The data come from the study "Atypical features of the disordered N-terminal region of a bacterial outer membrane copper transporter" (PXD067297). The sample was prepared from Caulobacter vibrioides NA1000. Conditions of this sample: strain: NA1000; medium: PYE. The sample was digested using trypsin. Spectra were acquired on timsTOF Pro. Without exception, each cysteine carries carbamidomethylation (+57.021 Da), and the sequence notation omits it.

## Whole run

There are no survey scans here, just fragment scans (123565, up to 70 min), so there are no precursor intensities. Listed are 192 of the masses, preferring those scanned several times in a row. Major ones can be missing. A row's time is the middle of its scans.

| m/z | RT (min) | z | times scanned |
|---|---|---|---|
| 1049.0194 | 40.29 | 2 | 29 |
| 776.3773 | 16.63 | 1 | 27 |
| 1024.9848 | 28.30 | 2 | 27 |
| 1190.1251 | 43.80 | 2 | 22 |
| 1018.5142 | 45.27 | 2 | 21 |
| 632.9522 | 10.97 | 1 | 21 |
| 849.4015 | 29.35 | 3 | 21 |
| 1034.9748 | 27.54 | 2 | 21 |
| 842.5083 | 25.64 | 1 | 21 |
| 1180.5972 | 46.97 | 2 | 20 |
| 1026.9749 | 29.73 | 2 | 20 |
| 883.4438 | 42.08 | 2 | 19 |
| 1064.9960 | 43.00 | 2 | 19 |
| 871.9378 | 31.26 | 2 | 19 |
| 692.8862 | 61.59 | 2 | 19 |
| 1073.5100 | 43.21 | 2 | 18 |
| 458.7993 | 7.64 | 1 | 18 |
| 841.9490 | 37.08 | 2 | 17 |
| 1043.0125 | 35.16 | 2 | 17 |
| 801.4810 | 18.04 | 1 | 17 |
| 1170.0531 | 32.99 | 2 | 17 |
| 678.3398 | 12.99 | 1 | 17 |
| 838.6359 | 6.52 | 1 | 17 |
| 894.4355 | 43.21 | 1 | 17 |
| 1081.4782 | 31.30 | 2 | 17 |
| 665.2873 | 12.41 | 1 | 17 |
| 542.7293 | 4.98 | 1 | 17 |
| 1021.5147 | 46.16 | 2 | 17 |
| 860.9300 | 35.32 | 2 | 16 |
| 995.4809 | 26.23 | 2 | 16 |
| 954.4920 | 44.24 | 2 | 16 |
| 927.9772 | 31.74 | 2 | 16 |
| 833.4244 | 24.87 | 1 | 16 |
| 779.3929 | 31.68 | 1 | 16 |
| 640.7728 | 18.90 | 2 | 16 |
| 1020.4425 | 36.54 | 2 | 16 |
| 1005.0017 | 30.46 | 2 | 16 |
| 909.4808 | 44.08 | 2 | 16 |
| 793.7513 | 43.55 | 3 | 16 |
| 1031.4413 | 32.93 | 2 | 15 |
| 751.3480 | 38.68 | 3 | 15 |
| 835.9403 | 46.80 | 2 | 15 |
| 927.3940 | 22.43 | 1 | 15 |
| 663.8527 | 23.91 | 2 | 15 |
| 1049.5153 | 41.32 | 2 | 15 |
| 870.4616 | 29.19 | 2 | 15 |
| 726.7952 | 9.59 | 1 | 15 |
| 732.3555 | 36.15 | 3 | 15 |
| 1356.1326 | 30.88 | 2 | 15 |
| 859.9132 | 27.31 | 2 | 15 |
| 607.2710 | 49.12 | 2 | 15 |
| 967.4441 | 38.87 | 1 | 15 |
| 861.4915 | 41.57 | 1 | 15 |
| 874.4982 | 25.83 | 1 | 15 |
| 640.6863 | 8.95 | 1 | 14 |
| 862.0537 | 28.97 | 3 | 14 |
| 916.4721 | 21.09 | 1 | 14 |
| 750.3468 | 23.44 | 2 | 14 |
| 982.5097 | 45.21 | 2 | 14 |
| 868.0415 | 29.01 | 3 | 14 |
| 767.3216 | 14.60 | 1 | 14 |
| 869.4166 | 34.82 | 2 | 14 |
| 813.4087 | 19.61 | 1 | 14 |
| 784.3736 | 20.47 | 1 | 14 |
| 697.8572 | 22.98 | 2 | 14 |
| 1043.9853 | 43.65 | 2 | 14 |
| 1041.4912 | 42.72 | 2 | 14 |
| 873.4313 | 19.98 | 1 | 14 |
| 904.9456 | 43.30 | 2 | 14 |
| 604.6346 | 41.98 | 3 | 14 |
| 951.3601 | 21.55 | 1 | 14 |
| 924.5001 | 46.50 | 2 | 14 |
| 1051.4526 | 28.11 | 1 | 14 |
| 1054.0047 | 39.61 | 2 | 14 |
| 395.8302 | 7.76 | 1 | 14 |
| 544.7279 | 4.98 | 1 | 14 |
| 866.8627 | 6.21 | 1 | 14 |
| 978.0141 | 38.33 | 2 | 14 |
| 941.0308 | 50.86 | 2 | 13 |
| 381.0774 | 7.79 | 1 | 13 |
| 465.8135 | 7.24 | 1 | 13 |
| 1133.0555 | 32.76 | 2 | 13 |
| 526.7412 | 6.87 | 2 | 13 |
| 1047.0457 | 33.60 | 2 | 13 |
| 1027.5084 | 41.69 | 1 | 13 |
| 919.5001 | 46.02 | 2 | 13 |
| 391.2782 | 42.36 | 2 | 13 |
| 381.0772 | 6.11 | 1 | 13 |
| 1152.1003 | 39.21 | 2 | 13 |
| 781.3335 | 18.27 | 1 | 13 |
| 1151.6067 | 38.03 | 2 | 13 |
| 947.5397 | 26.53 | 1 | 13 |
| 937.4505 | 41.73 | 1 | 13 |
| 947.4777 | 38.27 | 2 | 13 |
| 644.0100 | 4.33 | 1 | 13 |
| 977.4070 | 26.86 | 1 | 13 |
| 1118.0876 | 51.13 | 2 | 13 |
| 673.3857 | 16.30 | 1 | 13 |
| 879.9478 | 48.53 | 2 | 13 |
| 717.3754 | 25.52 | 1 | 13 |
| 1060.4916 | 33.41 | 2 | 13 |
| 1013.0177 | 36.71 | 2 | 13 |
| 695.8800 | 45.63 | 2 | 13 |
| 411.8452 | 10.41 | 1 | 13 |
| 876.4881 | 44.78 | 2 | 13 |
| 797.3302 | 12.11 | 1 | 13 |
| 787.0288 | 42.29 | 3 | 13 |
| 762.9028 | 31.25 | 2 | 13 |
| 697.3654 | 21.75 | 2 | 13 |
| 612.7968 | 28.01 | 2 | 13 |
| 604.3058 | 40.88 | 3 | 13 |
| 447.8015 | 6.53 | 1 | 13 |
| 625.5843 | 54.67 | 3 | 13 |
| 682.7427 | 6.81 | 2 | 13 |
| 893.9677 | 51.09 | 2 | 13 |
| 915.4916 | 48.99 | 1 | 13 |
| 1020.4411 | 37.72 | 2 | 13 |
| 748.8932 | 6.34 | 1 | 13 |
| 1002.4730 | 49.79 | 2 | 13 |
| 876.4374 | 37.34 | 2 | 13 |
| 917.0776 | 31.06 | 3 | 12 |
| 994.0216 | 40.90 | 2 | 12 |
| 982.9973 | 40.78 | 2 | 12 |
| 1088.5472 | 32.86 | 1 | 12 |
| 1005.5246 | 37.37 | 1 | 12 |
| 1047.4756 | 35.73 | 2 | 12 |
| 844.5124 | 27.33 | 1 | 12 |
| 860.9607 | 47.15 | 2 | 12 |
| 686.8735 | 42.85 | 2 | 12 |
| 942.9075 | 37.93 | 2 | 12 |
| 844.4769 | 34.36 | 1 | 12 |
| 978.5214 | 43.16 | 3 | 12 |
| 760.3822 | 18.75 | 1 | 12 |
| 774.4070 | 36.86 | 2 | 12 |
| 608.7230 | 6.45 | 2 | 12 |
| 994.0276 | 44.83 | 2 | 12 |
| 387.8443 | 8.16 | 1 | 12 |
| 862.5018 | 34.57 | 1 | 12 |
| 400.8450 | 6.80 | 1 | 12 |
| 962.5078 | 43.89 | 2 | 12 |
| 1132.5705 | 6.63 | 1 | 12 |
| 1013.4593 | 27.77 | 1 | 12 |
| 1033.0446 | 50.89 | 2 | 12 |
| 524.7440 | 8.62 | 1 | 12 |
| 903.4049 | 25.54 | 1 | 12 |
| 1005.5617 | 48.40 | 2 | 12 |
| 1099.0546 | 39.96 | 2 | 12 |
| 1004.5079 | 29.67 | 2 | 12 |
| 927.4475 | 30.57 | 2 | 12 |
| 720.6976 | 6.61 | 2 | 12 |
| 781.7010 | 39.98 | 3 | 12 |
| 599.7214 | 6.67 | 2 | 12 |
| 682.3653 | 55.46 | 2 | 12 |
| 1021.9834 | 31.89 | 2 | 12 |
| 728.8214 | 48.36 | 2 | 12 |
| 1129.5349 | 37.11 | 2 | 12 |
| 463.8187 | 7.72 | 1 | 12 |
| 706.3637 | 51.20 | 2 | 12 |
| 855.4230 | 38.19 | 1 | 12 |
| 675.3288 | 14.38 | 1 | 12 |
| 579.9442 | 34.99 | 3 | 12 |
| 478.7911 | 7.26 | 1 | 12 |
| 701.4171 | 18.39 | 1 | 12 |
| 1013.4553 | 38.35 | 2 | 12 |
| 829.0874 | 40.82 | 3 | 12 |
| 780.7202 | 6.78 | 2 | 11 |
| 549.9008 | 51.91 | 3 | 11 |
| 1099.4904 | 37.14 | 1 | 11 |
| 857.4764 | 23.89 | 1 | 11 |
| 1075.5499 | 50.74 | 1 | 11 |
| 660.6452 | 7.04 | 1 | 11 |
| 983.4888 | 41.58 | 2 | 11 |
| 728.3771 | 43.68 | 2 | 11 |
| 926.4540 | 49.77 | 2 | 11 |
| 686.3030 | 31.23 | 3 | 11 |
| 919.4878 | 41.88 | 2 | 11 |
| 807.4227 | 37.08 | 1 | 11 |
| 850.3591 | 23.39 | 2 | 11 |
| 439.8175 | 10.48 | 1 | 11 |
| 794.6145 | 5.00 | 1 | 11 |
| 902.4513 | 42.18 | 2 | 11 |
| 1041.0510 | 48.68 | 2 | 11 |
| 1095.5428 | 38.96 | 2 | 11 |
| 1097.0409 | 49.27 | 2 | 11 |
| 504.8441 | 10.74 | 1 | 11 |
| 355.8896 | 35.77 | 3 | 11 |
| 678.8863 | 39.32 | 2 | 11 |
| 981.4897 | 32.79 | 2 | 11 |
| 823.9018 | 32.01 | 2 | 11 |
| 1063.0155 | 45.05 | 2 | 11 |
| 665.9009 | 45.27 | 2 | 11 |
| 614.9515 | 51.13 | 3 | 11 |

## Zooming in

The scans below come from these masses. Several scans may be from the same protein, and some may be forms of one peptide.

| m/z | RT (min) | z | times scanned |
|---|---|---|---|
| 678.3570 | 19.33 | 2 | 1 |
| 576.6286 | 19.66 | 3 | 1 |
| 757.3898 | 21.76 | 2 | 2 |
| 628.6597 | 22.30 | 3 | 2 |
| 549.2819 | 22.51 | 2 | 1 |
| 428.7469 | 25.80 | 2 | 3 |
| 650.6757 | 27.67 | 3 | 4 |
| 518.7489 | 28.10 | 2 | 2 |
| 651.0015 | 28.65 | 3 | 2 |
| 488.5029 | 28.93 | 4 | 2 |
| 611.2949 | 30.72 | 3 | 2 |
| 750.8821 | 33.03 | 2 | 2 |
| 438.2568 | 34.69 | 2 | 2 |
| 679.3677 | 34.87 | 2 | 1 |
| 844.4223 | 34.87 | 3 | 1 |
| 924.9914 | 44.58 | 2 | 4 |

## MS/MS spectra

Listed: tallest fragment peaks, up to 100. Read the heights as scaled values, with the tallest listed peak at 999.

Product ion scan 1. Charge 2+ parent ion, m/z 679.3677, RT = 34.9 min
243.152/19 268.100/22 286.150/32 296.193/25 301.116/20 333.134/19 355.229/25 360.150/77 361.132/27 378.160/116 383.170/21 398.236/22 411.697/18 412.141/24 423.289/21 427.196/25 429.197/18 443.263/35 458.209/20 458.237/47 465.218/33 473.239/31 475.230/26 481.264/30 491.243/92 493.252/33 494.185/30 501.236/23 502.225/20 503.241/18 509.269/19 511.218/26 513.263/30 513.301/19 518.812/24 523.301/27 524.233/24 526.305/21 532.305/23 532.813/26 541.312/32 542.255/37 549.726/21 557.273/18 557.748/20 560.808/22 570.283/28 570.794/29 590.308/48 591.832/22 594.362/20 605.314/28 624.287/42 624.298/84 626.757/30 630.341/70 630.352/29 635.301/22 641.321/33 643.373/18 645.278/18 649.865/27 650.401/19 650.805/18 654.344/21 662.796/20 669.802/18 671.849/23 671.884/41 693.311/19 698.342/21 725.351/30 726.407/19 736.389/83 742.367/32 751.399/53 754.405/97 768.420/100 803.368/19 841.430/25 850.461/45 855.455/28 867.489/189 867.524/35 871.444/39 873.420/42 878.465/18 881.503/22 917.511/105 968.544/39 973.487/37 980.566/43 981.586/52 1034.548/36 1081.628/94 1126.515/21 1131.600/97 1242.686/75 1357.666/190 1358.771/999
Peak assignments: [(360.15, "y4-18"), (361.13, "y4-17"), (378.16, "y4"), (491.24, "y5"), (590.31, "y6"), (751.40, "b7-17"), (768.42, "b7"), (850.46, "b8-17"), (867.49, "b8"), (980.57, "b9"), (1081.63, "b10")]
Peptide call: LLIQNGEVITGSN
Assignment confidence: favoured
Source protein: TonB-dependent outer membrane receptor ChvT (chvT, A0A0H3CCA6), if the peptide is right

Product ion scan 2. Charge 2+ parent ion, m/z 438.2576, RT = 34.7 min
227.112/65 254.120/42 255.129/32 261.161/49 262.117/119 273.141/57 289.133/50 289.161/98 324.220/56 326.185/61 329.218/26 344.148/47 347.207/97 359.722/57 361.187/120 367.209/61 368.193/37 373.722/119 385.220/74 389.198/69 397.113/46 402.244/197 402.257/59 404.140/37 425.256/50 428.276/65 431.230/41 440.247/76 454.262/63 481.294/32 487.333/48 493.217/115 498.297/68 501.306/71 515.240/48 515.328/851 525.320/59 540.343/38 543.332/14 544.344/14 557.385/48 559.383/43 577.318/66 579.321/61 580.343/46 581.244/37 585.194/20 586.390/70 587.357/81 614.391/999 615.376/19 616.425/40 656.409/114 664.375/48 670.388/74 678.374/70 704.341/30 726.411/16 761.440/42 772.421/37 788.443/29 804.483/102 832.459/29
Peak assignments: [(262.12, "b2"), (289.16, "y2"), (361.19, "b3"), (385.22, "y3-17"), (402.24, "y3"), (498.30, "y4-17"), (515.33, "y4"), (587.36, "b5"), (614.39, "y5")]
Peptide call: AW[+3.9949]VLLNR
Assignment confidence: probable
Source protein: TonB-dependent outer membrane receptor ChvT (chvT, A0A0H3CCA6)

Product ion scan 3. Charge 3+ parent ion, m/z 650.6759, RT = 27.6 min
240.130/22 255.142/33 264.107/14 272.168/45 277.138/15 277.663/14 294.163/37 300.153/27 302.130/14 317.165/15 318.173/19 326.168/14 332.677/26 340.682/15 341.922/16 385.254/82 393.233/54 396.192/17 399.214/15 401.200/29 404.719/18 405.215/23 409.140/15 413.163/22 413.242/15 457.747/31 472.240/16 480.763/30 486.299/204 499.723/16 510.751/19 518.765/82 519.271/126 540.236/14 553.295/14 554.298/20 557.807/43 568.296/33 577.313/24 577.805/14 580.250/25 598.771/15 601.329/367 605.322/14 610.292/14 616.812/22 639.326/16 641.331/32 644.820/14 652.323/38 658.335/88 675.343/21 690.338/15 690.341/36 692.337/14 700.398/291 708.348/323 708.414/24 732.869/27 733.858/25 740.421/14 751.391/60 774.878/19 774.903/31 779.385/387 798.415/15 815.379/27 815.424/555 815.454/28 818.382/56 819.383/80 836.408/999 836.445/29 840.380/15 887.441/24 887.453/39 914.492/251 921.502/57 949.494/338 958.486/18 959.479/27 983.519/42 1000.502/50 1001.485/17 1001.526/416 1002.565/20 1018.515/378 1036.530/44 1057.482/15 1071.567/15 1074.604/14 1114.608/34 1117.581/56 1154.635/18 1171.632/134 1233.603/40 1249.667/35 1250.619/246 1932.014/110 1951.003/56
Peak assignments: [(255.14, "y2-17"), (272.17, "y2"), (277.14, "b2-17"), (294.16, "b2"), (317.17, "b6-18^2"), (326.17, "b6^2"), (385.25, "y3"), (393.23, "b3"), (399.21, "y7-18^2"), (401.20, "internal-SVDV"), (457.75, "y8^2"), (486.30, "y4"), (518.77, "b11^2"), (519.27, "b5-18"), (557.81, "y10^2"), (568.30, "b12^2"), (577.31, "y11-18^2"), (577.81, "y11-17^2"), (601.33, "y5"), (616.81, "b13-18^2"), (675.34, "b14^2"), (690.34, "b7-18"), (700.40, "y6"), (708.35, "b7"), (732.87, "b15^2"), (751.39, "a8"), (774.88, "b16-17^2"), (779.39, "b8"), (815.42, "y7"), (819.38, "b9-17"), (836.41, "b9"), (914.49, "y8"), (921.50, "a10"), (949.49, "b10"), (983.52, "y9-18"), (1001.53, "y9"), (1018.52, "b11-18"), (1036.53, "b11"), (1114.61, "y10"), (1117.58, "b12-18"), (1171.63, "y11"), (1233.60, "b13-17"), (1250.62, "b13")]
Peptide call: RHVGSNGAGLSVDVDTIPR
Assignment confidence: secure
Source protein: TonB-dependent outer membrane receptor ChvT (chvT, A0A0H3CCA6)

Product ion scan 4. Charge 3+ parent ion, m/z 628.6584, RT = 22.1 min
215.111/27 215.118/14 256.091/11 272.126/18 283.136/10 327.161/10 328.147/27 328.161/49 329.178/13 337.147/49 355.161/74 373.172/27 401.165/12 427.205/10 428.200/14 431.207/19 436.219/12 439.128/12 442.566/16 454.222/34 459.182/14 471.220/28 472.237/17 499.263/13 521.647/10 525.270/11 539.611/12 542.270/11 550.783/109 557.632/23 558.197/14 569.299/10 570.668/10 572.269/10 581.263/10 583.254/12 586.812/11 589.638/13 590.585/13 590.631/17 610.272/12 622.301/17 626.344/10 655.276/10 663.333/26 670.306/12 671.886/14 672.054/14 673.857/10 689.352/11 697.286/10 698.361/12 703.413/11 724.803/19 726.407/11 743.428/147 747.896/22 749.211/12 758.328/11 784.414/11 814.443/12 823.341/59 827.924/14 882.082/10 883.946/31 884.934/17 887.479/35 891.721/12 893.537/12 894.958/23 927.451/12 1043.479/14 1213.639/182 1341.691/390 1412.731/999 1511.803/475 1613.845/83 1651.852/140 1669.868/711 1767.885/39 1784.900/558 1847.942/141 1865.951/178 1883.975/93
Peak assignments: [(272.13, "b3"), (355.16, "b4-18"), (373.17, "b4"), (454.22, "b5-18"), (471.22, "internal-INQD"), (472.24, "b5"), (525.27, "b6-18"), (542.27, "y9-17^2"), (550.78, "y9^2"), (698.36, "y12-17^2"), (726.41, "y6-17"), (743.43, "y6"), (747.90, "y13-17^2"), (784.41, "b8"), (883.95, "y16-18^2"), (1213.64, "y10"), (1341.69, "y11"), (1412.73, "y12"), (1511.80, "y13"), (1651.85, "y15-18"), (1669.87, "y15"), (1767.89, "y16-17"), (1784.90, "y16"), (1883.98, "precursor")]
Peptide call: VDGTVAQINQDGQLNRR
Assignment confidence: secure
Source protein: TonB-dependent outer membrane receptor ChvT (chvT, A0A0H3CCA6)

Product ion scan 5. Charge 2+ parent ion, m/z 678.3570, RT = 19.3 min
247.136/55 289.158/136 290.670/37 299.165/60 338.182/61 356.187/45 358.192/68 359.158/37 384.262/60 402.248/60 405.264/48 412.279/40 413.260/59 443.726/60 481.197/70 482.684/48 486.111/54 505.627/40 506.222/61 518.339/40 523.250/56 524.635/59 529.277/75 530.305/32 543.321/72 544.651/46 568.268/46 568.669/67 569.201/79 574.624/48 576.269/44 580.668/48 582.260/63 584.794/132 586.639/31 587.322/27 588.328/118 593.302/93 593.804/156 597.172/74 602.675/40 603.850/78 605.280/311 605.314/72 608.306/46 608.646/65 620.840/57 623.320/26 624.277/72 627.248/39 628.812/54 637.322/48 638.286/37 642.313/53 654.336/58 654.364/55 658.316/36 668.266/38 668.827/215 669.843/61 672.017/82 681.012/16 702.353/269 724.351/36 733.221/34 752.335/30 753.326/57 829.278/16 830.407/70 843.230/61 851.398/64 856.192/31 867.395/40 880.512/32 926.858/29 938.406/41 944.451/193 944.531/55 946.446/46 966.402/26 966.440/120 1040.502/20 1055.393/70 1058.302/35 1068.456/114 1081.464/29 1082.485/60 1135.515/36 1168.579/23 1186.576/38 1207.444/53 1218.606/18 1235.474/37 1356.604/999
Peak assignments: [(289.16, "y2"), (402.25, "y3"), (529.28, "y9^2"), (530.31, "y4"), (584.79, "y10-17^2"), (587.32, "y5"), (593.30, "y10^2"), (628.81, "y11^2"), (637.32, "b6-17"), (654.36, "b6"), (669.84, "precursor-17^2"), (702.35, "y6"), (830.41, "y7"), (944.45, "y8"), (1040.50, "y9-17"), (1168.58, "y10-17")]
Peptide call: VAQINQDGQLNR
Assignment confidence: secure
Source protein: TonB-dependent outer membrane receptor ChvT (chvT, A0A0H3CCA6)

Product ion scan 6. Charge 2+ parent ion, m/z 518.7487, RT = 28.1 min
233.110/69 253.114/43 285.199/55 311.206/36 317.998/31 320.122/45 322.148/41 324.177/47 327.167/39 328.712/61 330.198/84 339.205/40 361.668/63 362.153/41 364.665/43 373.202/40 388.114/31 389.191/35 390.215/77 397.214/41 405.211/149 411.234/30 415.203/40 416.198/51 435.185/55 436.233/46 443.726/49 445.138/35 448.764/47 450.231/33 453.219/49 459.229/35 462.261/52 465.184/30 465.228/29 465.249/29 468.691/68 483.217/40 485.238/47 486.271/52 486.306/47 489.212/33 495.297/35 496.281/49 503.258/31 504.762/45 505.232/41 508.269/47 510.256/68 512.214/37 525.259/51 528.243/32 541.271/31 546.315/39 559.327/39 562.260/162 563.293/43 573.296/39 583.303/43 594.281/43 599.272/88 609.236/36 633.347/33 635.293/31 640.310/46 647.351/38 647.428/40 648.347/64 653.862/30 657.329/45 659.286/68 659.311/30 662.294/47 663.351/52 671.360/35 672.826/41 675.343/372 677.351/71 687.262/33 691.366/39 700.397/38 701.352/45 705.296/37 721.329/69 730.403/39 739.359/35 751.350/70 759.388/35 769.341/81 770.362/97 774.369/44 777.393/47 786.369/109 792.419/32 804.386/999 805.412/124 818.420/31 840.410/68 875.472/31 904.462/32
Peak assignments: [(233.11, "y2"), (320.12, "internal-FDG"), (362.15, "y3"), (390.22, "b3"), (505.23, "b4"), (562.26, "b5"), (647.35, "a6"), (657.33, "b6-18"), (675.34, "b6"), (786.37, "b7-18"), (804.39, "b7")]
Peptide call: KNFDGLEVD
Assignment confidence: probable
Source protein: TonB-dependent outer membrane receptor ChvT (chvT, A0A0H3CCA6)

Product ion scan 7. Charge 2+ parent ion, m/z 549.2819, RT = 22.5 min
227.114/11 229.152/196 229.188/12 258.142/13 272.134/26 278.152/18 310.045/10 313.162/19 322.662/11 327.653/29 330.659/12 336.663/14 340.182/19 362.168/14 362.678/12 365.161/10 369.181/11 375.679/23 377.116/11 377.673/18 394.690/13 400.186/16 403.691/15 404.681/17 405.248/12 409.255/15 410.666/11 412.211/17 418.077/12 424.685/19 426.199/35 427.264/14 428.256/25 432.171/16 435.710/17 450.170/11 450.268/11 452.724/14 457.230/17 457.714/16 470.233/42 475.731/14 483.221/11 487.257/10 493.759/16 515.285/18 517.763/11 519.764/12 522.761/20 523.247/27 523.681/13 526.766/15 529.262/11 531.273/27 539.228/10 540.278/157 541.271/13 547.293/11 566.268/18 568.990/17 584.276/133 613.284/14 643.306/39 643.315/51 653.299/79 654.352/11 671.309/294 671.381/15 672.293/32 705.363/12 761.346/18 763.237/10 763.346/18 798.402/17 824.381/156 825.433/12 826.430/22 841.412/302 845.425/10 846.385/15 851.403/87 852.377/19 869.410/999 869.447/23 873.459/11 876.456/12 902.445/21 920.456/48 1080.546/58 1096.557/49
Peak assignments: [(229.15, "y2"), (272.13, "b2"), (369.18, "b3"), (375.68, "b7-18^2"), (426.20, "b8-18^2"), (470.23, "b4"), (540.28, "precursor-18^2"), (566.27, "b5-18"), (584.28, "b5"), (643.32, "a6"), (653.30, "b6-18"), (671.31, "b6"), (826.43, "y8"), (841.41, "a8"), (851.40, "b8-18"), (852.38, "b8-17"), (869.41, "b8")]
Peptide call: RDPTNSPTPL
Assignment confidence: secure
Source protein: TonB-dependent outer membrane receptor ChvT (chvT, A0A0H3CCA6)

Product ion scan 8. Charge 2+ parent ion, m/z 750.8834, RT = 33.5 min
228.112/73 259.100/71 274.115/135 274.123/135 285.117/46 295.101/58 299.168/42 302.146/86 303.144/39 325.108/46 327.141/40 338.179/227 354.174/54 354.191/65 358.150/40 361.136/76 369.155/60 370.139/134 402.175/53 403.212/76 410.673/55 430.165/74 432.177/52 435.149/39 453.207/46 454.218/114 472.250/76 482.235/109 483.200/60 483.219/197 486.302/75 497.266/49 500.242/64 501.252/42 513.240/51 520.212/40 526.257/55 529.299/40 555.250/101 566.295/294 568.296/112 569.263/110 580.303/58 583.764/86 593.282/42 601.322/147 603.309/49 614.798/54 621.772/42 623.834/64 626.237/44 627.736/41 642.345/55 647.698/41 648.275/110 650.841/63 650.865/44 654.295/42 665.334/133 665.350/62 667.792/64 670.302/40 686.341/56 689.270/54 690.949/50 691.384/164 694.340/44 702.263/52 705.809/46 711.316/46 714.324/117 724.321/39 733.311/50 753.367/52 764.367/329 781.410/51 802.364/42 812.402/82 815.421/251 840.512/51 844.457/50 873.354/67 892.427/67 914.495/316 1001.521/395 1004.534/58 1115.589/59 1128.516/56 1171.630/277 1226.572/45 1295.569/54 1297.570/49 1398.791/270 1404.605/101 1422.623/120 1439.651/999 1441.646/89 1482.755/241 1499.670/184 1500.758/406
Against scan 3, this peptide measures about 449.25 Da lighter. The peaks in common include scan 3's y4, y5, y7, y8, y9 and y11. Moved by the same mass: that scan's b7 to 259.10 (b3 here), b10 to 500.24 (b6 here).
Peak assignments: [(259.10, "b3"), (299.17, "internal-GAGL"), (369.16, "b5-18"), (370.14, "b5-17"), (472.25, "a6"), (482.24, "b6-18"), (483.22, "b6-17"), (486.30, "y4"), (500.24, "b6"), (569.26, "b7-18"), (601.32, "y5"), (686.34, "b8"), (815.42, "y7"), (914.50, "y8"), (1001.52, "y9"), (1171.63, "y11"), (1500.76, "precursor")]
Peptide call: SNGAGLSVDVDTIPR
Assignment confidence: secure
Source protein: TonB-dependent outer membrane receptor ChvT (chvT, A0A0H3CCA6)

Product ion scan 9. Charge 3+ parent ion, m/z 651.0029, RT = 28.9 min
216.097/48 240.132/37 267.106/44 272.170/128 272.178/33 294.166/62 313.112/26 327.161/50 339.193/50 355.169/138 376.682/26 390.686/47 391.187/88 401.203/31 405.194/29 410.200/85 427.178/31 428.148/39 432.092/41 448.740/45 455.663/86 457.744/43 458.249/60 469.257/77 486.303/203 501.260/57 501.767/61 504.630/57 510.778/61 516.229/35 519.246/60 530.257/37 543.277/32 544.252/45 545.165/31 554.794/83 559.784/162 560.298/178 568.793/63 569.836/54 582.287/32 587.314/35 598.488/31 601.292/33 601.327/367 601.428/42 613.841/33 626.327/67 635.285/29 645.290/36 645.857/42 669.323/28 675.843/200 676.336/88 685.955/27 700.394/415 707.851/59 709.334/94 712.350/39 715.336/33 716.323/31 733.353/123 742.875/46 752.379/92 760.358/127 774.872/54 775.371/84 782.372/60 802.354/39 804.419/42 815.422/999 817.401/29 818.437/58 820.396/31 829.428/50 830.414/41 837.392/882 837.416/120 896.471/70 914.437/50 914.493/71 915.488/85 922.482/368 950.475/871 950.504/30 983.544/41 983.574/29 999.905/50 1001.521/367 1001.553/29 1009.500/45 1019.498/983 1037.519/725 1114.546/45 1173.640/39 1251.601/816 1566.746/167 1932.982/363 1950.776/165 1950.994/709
Against scan 3, this peptide measures about 0.98 Da heavier. Shared peaks include that scan's y2, y4, y5, y6, y7, y8, y8^2 and y9. Moved by the same mass, divided by the ion's charge: scan 3's b7 to 709.33, b9 to 837.39, b10 to 950.48, b11 to 1037.52, b12^2 to 568.79.
Peak assignments: [(272.17, "y2"), (294.17, "b2"), (355.17, "b7^2"), (390.69, "b8^2"), (401.20, "internal-SVDV"), (410.20, "b9-18^2"), (448.74, "y8-18^2"), (457.74, "y8^2"), (486.30, "y4"), (501.26, "y9^2"), (559.78, "b12-18^2"), (568.79, "b12^2"), (601.33, "y5"), (635.29, "b6-17"), (675.84, "b14^2"), (700.39, "y6"), (707.85, "y14^2"), (709.33, "b7"), (733.35, "b15^2"), (774.87, "b16-18^2"), (775.37, "b16-17^2"), (815.42, "y7"), (829.43, "y17^2"), (837.39, "b9"), (896.47, "y8-18"), (914.49, "y8"), (922.48, "a10"), (950.48, "b10"), (1001.52, "y9"), (1019.50, "b11-18"), (1037.52, "b11"), (1251.60, "b13"), (1566.75, "b16"), (1950.99, "precursor")]
Peptide call: RHVGSN[+0.9840]GAGLSVDVDTIPR
Assignment confidence: probable
Source protein: TonB-dependent outer membrane receptor ChvT (chvT, A0A0H3CCA6)

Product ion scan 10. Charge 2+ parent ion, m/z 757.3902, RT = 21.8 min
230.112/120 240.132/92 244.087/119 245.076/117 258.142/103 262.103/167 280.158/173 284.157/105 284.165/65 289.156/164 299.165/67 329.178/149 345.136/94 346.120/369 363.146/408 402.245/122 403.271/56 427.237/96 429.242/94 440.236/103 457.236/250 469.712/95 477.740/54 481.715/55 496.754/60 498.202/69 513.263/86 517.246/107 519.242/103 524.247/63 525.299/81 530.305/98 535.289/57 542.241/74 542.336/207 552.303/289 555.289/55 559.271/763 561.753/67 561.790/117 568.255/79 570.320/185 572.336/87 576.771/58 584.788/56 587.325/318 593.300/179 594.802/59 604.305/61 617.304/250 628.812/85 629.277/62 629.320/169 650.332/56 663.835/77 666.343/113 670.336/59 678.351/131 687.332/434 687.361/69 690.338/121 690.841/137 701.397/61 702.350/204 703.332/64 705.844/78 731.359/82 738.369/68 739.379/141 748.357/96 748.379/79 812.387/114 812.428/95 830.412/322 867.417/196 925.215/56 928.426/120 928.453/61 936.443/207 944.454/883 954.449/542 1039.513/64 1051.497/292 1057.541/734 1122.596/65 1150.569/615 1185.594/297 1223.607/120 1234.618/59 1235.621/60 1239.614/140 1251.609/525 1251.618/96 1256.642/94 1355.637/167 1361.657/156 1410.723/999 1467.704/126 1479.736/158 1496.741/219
Compared with scan 5, the neutral mass is about 158.07 Da heavier. Recurring here: that scan's y3, y4, y5, y6, y7, y8, y10^2 and y11^2. Moved by the same mass: that scan's b6 to 812.43 (b8 here).
Peak assignments: [(240.13, "b3-18"), (258.14, "b3"), (289.16, "y2"), (329.18, "b4"), (402.25, "y3"), (429.24, "a5"), (457.24, "b5"), (530.31, "y4"), (552.30, "b6-18"), (570.32, "b6"), (584.79, "y10-17^2"), (587.33, "y5"), (593.30, "y10^2"), (628.81, "y11^2"), (678.35, "y12^2"), (702.35, "y6"), (748.38, "precursor-18^2"), (812.39, "y7-18"), (812.43, "b8"), (830.41, "y7"), (944.45, "y8"), (1039.51, "y9-18"), (1057.54, "y9"), (1185.59, "y10"), (1239.61, "y11-17"), (1256.64, "y11")]
Peptide call: GTVAQINQDGQLNR
Assignment confidence: secure
Source protein: TonB-dependent outer membrane receptor ChvT (chvT, A0A0H3CCA6)

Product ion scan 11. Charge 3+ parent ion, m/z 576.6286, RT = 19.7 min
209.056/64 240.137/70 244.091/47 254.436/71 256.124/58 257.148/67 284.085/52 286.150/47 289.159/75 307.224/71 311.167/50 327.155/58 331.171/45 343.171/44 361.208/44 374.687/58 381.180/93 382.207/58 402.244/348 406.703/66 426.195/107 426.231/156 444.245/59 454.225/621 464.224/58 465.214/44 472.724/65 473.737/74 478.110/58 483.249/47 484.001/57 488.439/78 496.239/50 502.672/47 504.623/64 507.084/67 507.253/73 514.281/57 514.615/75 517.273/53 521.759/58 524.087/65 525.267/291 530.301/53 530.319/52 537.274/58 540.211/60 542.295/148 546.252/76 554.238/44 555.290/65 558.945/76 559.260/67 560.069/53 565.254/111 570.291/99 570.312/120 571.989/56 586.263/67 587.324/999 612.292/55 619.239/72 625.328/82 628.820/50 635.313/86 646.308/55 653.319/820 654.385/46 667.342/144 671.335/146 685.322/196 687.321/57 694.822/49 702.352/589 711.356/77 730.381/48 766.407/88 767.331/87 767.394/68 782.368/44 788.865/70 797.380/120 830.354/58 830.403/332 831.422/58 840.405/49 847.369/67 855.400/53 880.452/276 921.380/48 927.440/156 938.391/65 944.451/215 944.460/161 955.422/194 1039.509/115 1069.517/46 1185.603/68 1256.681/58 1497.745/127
Compared with scan 10, the neutral mass is about 214.10 Da heavier. The peaks in common include that scan's y3, y4, y5, y6, y7, y8, y10 and y11^2. Moved by the same mass: scan 10's b5 to 671.34 (b7 here).
Peak assignments: [(244.09, "internal-QD"), (289.16, "y2"), (343.17, "y6-17^2"), (402.24, "y3"), (406.70, "y7-18^2"), (454.23, "b5-18"), (472.72, "y8^2"), (525.27, "b6-18"), (530.30, "y4"), (570.29, "y5-17"), (587.32, "y5"), (628.82, "y11^2"), (653.32, "b7-18"), (671.34, "b7"), (685.32, "y6-17"), (702.35, "y6"), (766.41, "b8-18"), (767.39, "b8-17"), (830.40, "y7"), (880.45, "b9-18"), (944.45, "y8"), (1039.51, "y9-18"), (1185.60, "y10")]
Peptide call: VDGTVAQINQDGQLNR
Assignment confidence: secure
Source protein: TonB-dependent outer membrane receptor ChvT (chvT, A0A0H3CCA6)

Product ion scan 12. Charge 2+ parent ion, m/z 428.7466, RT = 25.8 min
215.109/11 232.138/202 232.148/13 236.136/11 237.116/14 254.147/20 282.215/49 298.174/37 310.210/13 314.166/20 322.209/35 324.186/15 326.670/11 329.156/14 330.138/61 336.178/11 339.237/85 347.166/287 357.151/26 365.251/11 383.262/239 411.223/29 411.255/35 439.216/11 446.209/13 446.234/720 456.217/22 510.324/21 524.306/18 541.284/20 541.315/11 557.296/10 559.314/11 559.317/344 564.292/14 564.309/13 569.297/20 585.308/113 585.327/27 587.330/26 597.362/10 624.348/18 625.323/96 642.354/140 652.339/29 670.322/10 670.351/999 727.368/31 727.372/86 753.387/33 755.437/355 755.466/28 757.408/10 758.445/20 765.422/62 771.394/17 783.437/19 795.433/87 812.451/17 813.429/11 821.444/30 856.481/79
Peak assignments: [(215.11, "y4-17^2"), (232.14, "y2"), (298.17, "b3"), (310.21, "internal-LT[-18.0106]L"), (329.16, "y3-18"), (330.14, "y3-17"), (347.17, "y3"), (383.26, "a4"), (411.22, "internal-T[-18.0106]LVD"), (411.26, "b4"), (446.23, "y4"), (510.32, "b5"), (559.32, "y5"), (624.35, "y6-18"), (625.32, "y6-17"), (642.35, "y6"), (755.44, "y7"), (856.48, "precursor")]
Peptide call: TLT[-18.0106]LVDGR
Assignment confidence: probable
Source protein: TonB-dependent outer membrane receptor ChvT (chvT, A0A0H3CCA6)

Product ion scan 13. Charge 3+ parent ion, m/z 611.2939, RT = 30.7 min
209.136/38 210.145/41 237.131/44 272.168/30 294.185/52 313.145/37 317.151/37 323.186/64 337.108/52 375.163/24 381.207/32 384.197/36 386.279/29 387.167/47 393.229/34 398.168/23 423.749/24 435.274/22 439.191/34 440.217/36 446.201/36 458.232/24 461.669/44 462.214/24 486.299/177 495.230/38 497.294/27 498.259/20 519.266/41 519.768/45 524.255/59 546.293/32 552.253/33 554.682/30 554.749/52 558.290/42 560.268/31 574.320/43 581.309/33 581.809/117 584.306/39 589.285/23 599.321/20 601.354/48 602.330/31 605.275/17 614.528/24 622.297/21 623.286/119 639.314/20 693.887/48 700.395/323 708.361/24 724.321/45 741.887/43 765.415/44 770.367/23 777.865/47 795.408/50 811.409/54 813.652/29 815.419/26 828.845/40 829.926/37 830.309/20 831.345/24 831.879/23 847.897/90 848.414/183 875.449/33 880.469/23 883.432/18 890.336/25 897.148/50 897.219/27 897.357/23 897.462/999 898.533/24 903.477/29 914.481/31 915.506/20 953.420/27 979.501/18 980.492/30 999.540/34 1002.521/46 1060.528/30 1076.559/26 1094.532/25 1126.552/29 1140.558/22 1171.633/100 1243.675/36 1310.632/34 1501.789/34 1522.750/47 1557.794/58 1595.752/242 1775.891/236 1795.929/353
Peak assignments: none
Peptide call: no peptide assigned

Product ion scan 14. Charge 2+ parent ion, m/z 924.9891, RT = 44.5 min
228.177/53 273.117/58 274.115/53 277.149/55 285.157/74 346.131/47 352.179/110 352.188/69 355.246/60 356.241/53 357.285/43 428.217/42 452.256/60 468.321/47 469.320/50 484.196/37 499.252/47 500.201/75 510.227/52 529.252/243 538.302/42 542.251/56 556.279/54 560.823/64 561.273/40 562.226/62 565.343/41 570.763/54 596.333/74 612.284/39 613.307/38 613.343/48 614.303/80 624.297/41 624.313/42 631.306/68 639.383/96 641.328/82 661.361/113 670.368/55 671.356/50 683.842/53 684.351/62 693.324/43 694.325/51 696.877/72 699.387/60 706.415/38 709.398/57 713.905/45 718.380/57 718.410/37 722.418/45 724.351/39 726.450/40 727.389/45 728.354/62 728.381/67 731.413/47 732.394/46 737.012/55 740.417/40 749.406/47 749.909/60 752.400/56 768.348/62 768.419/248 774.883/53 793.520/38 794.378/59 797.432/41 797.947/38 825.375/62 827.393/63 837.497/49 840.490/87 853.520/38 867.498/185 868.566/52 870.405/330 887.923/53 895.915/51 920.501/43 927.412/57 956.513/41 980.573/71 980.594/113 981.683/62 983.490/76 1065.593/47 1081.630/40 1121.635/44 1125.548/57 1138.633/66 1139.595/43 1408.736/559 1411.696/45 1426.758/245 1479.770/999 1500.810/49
Peak assignments: [(273.12, "internal-NSA"), (352.19, "y3"), (468.32, "b4"), (565.34, "b5-17"), (624.30, "y6"), (639.38, "b6"), (693.32, "y7-18"), (768.35, "y8"), (768.42, "b7"), (867.50, "b8"), (980.57, "b9"), (1081.63, "b10"), (1121.64, "b11-17"), (1138.63, "b11"), (1408.74, "b14-18"), (1426.76, "b14"), (1479.77, "b15-18")]
Peptide call: LLIQNGEVITGSNSALYG
Assignment confidence: secure
Source protein: TonB-dependent outer membrane receptor ChvT (chvT, A0A0H3CCA6)

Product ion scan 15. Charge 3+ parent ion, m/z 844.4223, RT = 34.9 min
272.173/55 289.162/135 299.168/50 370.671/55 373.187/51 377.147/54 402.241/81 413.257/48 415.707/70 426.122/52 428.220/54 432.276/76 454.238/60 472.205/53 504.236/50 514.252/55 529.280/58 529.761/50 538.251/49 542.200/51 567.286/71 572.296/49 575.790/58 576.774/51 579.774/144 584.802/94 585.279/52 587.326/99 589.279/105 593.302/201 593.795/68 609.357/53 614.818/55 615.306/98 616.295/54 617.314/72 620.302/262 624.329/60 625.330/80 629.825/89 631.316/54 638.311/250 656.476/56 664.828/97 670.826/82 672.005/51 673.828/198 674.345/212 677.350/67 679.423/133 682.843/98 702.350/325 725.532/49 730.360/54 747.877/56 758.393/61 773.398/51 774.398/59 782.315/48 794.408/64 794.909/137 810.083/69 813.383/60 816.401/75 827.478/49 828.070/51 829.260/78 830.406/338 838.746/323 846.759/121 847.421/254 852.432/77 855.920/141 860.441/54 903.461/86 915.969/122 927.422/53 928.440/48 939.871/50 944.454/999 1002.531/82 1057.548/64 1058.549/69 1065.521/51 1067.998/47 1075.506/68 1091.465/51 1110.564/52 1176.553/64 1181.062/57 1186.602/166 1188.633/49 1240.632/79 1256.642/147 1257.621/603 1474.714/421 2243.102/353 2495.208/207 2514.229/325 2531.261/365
Compared with scan 11, this peptide measures about 803.38 Da heavier. Shared peaks include that scan's y2, y3, y5, y6, y7 and y8. Moved by the same mass: that scan's b7 to 1474.71 (b14 here).
Peak assignments: [(289.16, "y2"), (373.19, "b3-17"), (377.15, "internal-NFD"), (402.24, "y3"), (415.71, "y7^2"), (529.28, "y9^2"), (538.25, "b10^2"), (579.77, "b11-18^2"), (587.33, "y5"), (593.30, "y10^2"), (620.30, "y11-17^2"), (638.31, "b12^2"), (664.83, "b13-18^2"), (673.83, "b13^2"), (702.35, "y6"), (794.41, "b15^2"), (813.38, "y7-17"), (830.41, "y7"), (838.75, "precursor-17^3"), (855.92, "y16-17^2"), (903.46, "b8"), (927.42, "y8-17"), (944.45, "y8"), (1057.55, "y9"), (1058.55, "y9 isotope"), (1065.52, "b20^2"), (1075.51, "b10"), (1176.55, "b11"), (1256.64, "y11"), (1257.62, "b12-18"), (1474.71, "b14"), (2243.10, "b21"), (2531.26, "precursor")]
Peptide call: KNFDGLEVDGTVAQINQDGQLNR
Assignment confidence: secure
Source protein: TonB-dependent outer membrane receptor ChvT (chvT, A0A0H3CCA6)

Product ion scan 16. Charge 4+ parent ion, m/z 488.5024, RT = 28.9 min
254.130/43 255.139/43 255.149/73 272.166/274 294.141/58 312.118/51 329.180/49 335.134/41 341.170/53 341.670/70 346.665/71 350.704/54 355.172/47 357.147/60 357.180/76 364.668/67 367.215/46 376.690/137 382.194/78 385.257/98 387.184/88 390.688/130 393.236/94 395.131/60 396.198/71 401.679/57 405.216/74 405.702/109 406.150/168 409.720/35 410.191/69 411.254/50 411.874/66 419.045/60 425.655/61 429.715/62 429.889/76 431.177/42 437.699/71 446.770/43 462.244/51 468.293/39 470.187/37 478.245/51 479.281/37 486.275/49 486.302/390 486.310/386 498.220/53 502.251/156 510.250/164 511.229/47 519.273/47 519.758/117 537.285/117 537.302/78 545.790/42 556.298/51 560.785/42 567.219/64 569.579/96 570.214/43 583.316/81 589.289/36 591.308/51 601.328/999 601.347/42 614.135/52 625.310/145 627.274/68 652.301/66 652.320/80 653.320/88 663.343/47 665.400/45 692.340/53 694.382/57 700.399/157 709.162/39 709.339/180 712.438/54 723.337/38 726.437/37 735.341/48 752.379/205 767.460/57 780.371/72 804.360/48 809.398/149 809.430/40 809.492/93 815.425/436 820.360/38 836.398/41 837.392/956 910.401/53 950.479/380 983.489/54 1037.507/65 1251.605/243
Same neutral mass as scan 9, at another charge and at about the same time. The peaks in common include scan 9's b9, b10, b11, b13, y4, y5, y6 and y7.
Peak assignments: [(255.15, "y2-17"), (329.18, "internal-AGLS"), (346.67, "b7-17^2"), (350.70, "y6^2"), (355.17, "b7^2"), (385.26, "y3"), (390.69, "b8^2"), (393.24, "b3"), (410.19, "b9-18^2"), (431.18, "internal-DVDT"), (468.29, "y4-18"), (486.30, "y4"), (510.25, "b11-18^2"), (519.27, "b5-18"), (537.29, "b5"), (583.32, "y5-18"), (601.33, "y5"), (652.32, "b6"), (700.40, "y6"), (709.34, "b7"), (752.38, "a8"), (780.37, "b8"), (809.40, "a9"), (815.43, "y7"), (820.36, "b9-17"), (837.39, "b9"), (950.48, "b10"), (1037.51, "b11"), (1251.61, "b13")]
Peptide call: RHVGSN[+0.9840]GAGLSVDVDTIPR
Assignment confidence: secure
Source protein: TonB-dependent outer membrane receptor ChvT (chvT, A0A0H3CCA6)

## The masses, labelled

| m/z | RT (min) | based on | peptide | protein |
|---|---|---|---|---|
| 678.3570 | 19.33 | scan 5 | VAQINQDGQLNR | chvT |
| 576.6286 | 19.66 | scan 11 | VDGTVAQINQDGQLNR | chvT |
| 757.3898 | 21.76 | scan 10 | GTVAQINQDGQLNR | chvT |
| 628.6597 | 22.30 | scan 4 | VDGTVAQINQDGQLNRR | chvT |
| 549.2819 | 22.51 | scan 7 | RDPTNSPTPL | chvT |
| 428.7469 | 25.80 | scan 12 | TLT[-18.0106]LVDGR | chvT |
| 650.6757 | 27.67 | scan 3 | RHVGSNGAGLSVDVDTIPR | chvT |
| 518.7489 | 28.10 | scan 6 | KNFDGLEVD | chvT |
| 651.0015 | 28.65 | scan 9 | RHVGSN[+0.9840]GAGLSVDVDTIPR | chvT |
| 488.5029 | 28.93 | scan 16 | RHVGSN[+0.9840]GAGLSVDVDTIPR | chvT |
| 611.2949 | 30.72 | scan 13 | not assigned | - |
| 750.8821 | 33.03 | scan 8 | SNGAGLSVDVDTIPR | chvT |
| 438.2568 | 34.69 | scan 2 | AW[+3.9949]VLLNR | chvT |
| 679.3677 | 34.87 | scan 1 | LLIQNGEVITGSN (uncertain) | chvT, if the peptide is right |
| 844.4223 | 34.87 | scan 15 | KNFDGLEVDGTVAQINQDGQLNR | chvT |
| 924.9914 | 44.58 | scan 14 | LLIQNGEVITGSNSALYG | chvT |

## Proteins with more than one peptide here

- Scans 2, 3, 4, 5, 6, 7, 8, 9, 10, 11, 12, 14, 15 and 16: 12 peptides of TonB-dependent outer membrane receptor ChvT (chvT, A0A0H3CCA6). These scans cover residues 53-62, 120-164, 178-201 and 240-246 of its 1093 residues. Scan 1 may belong here too.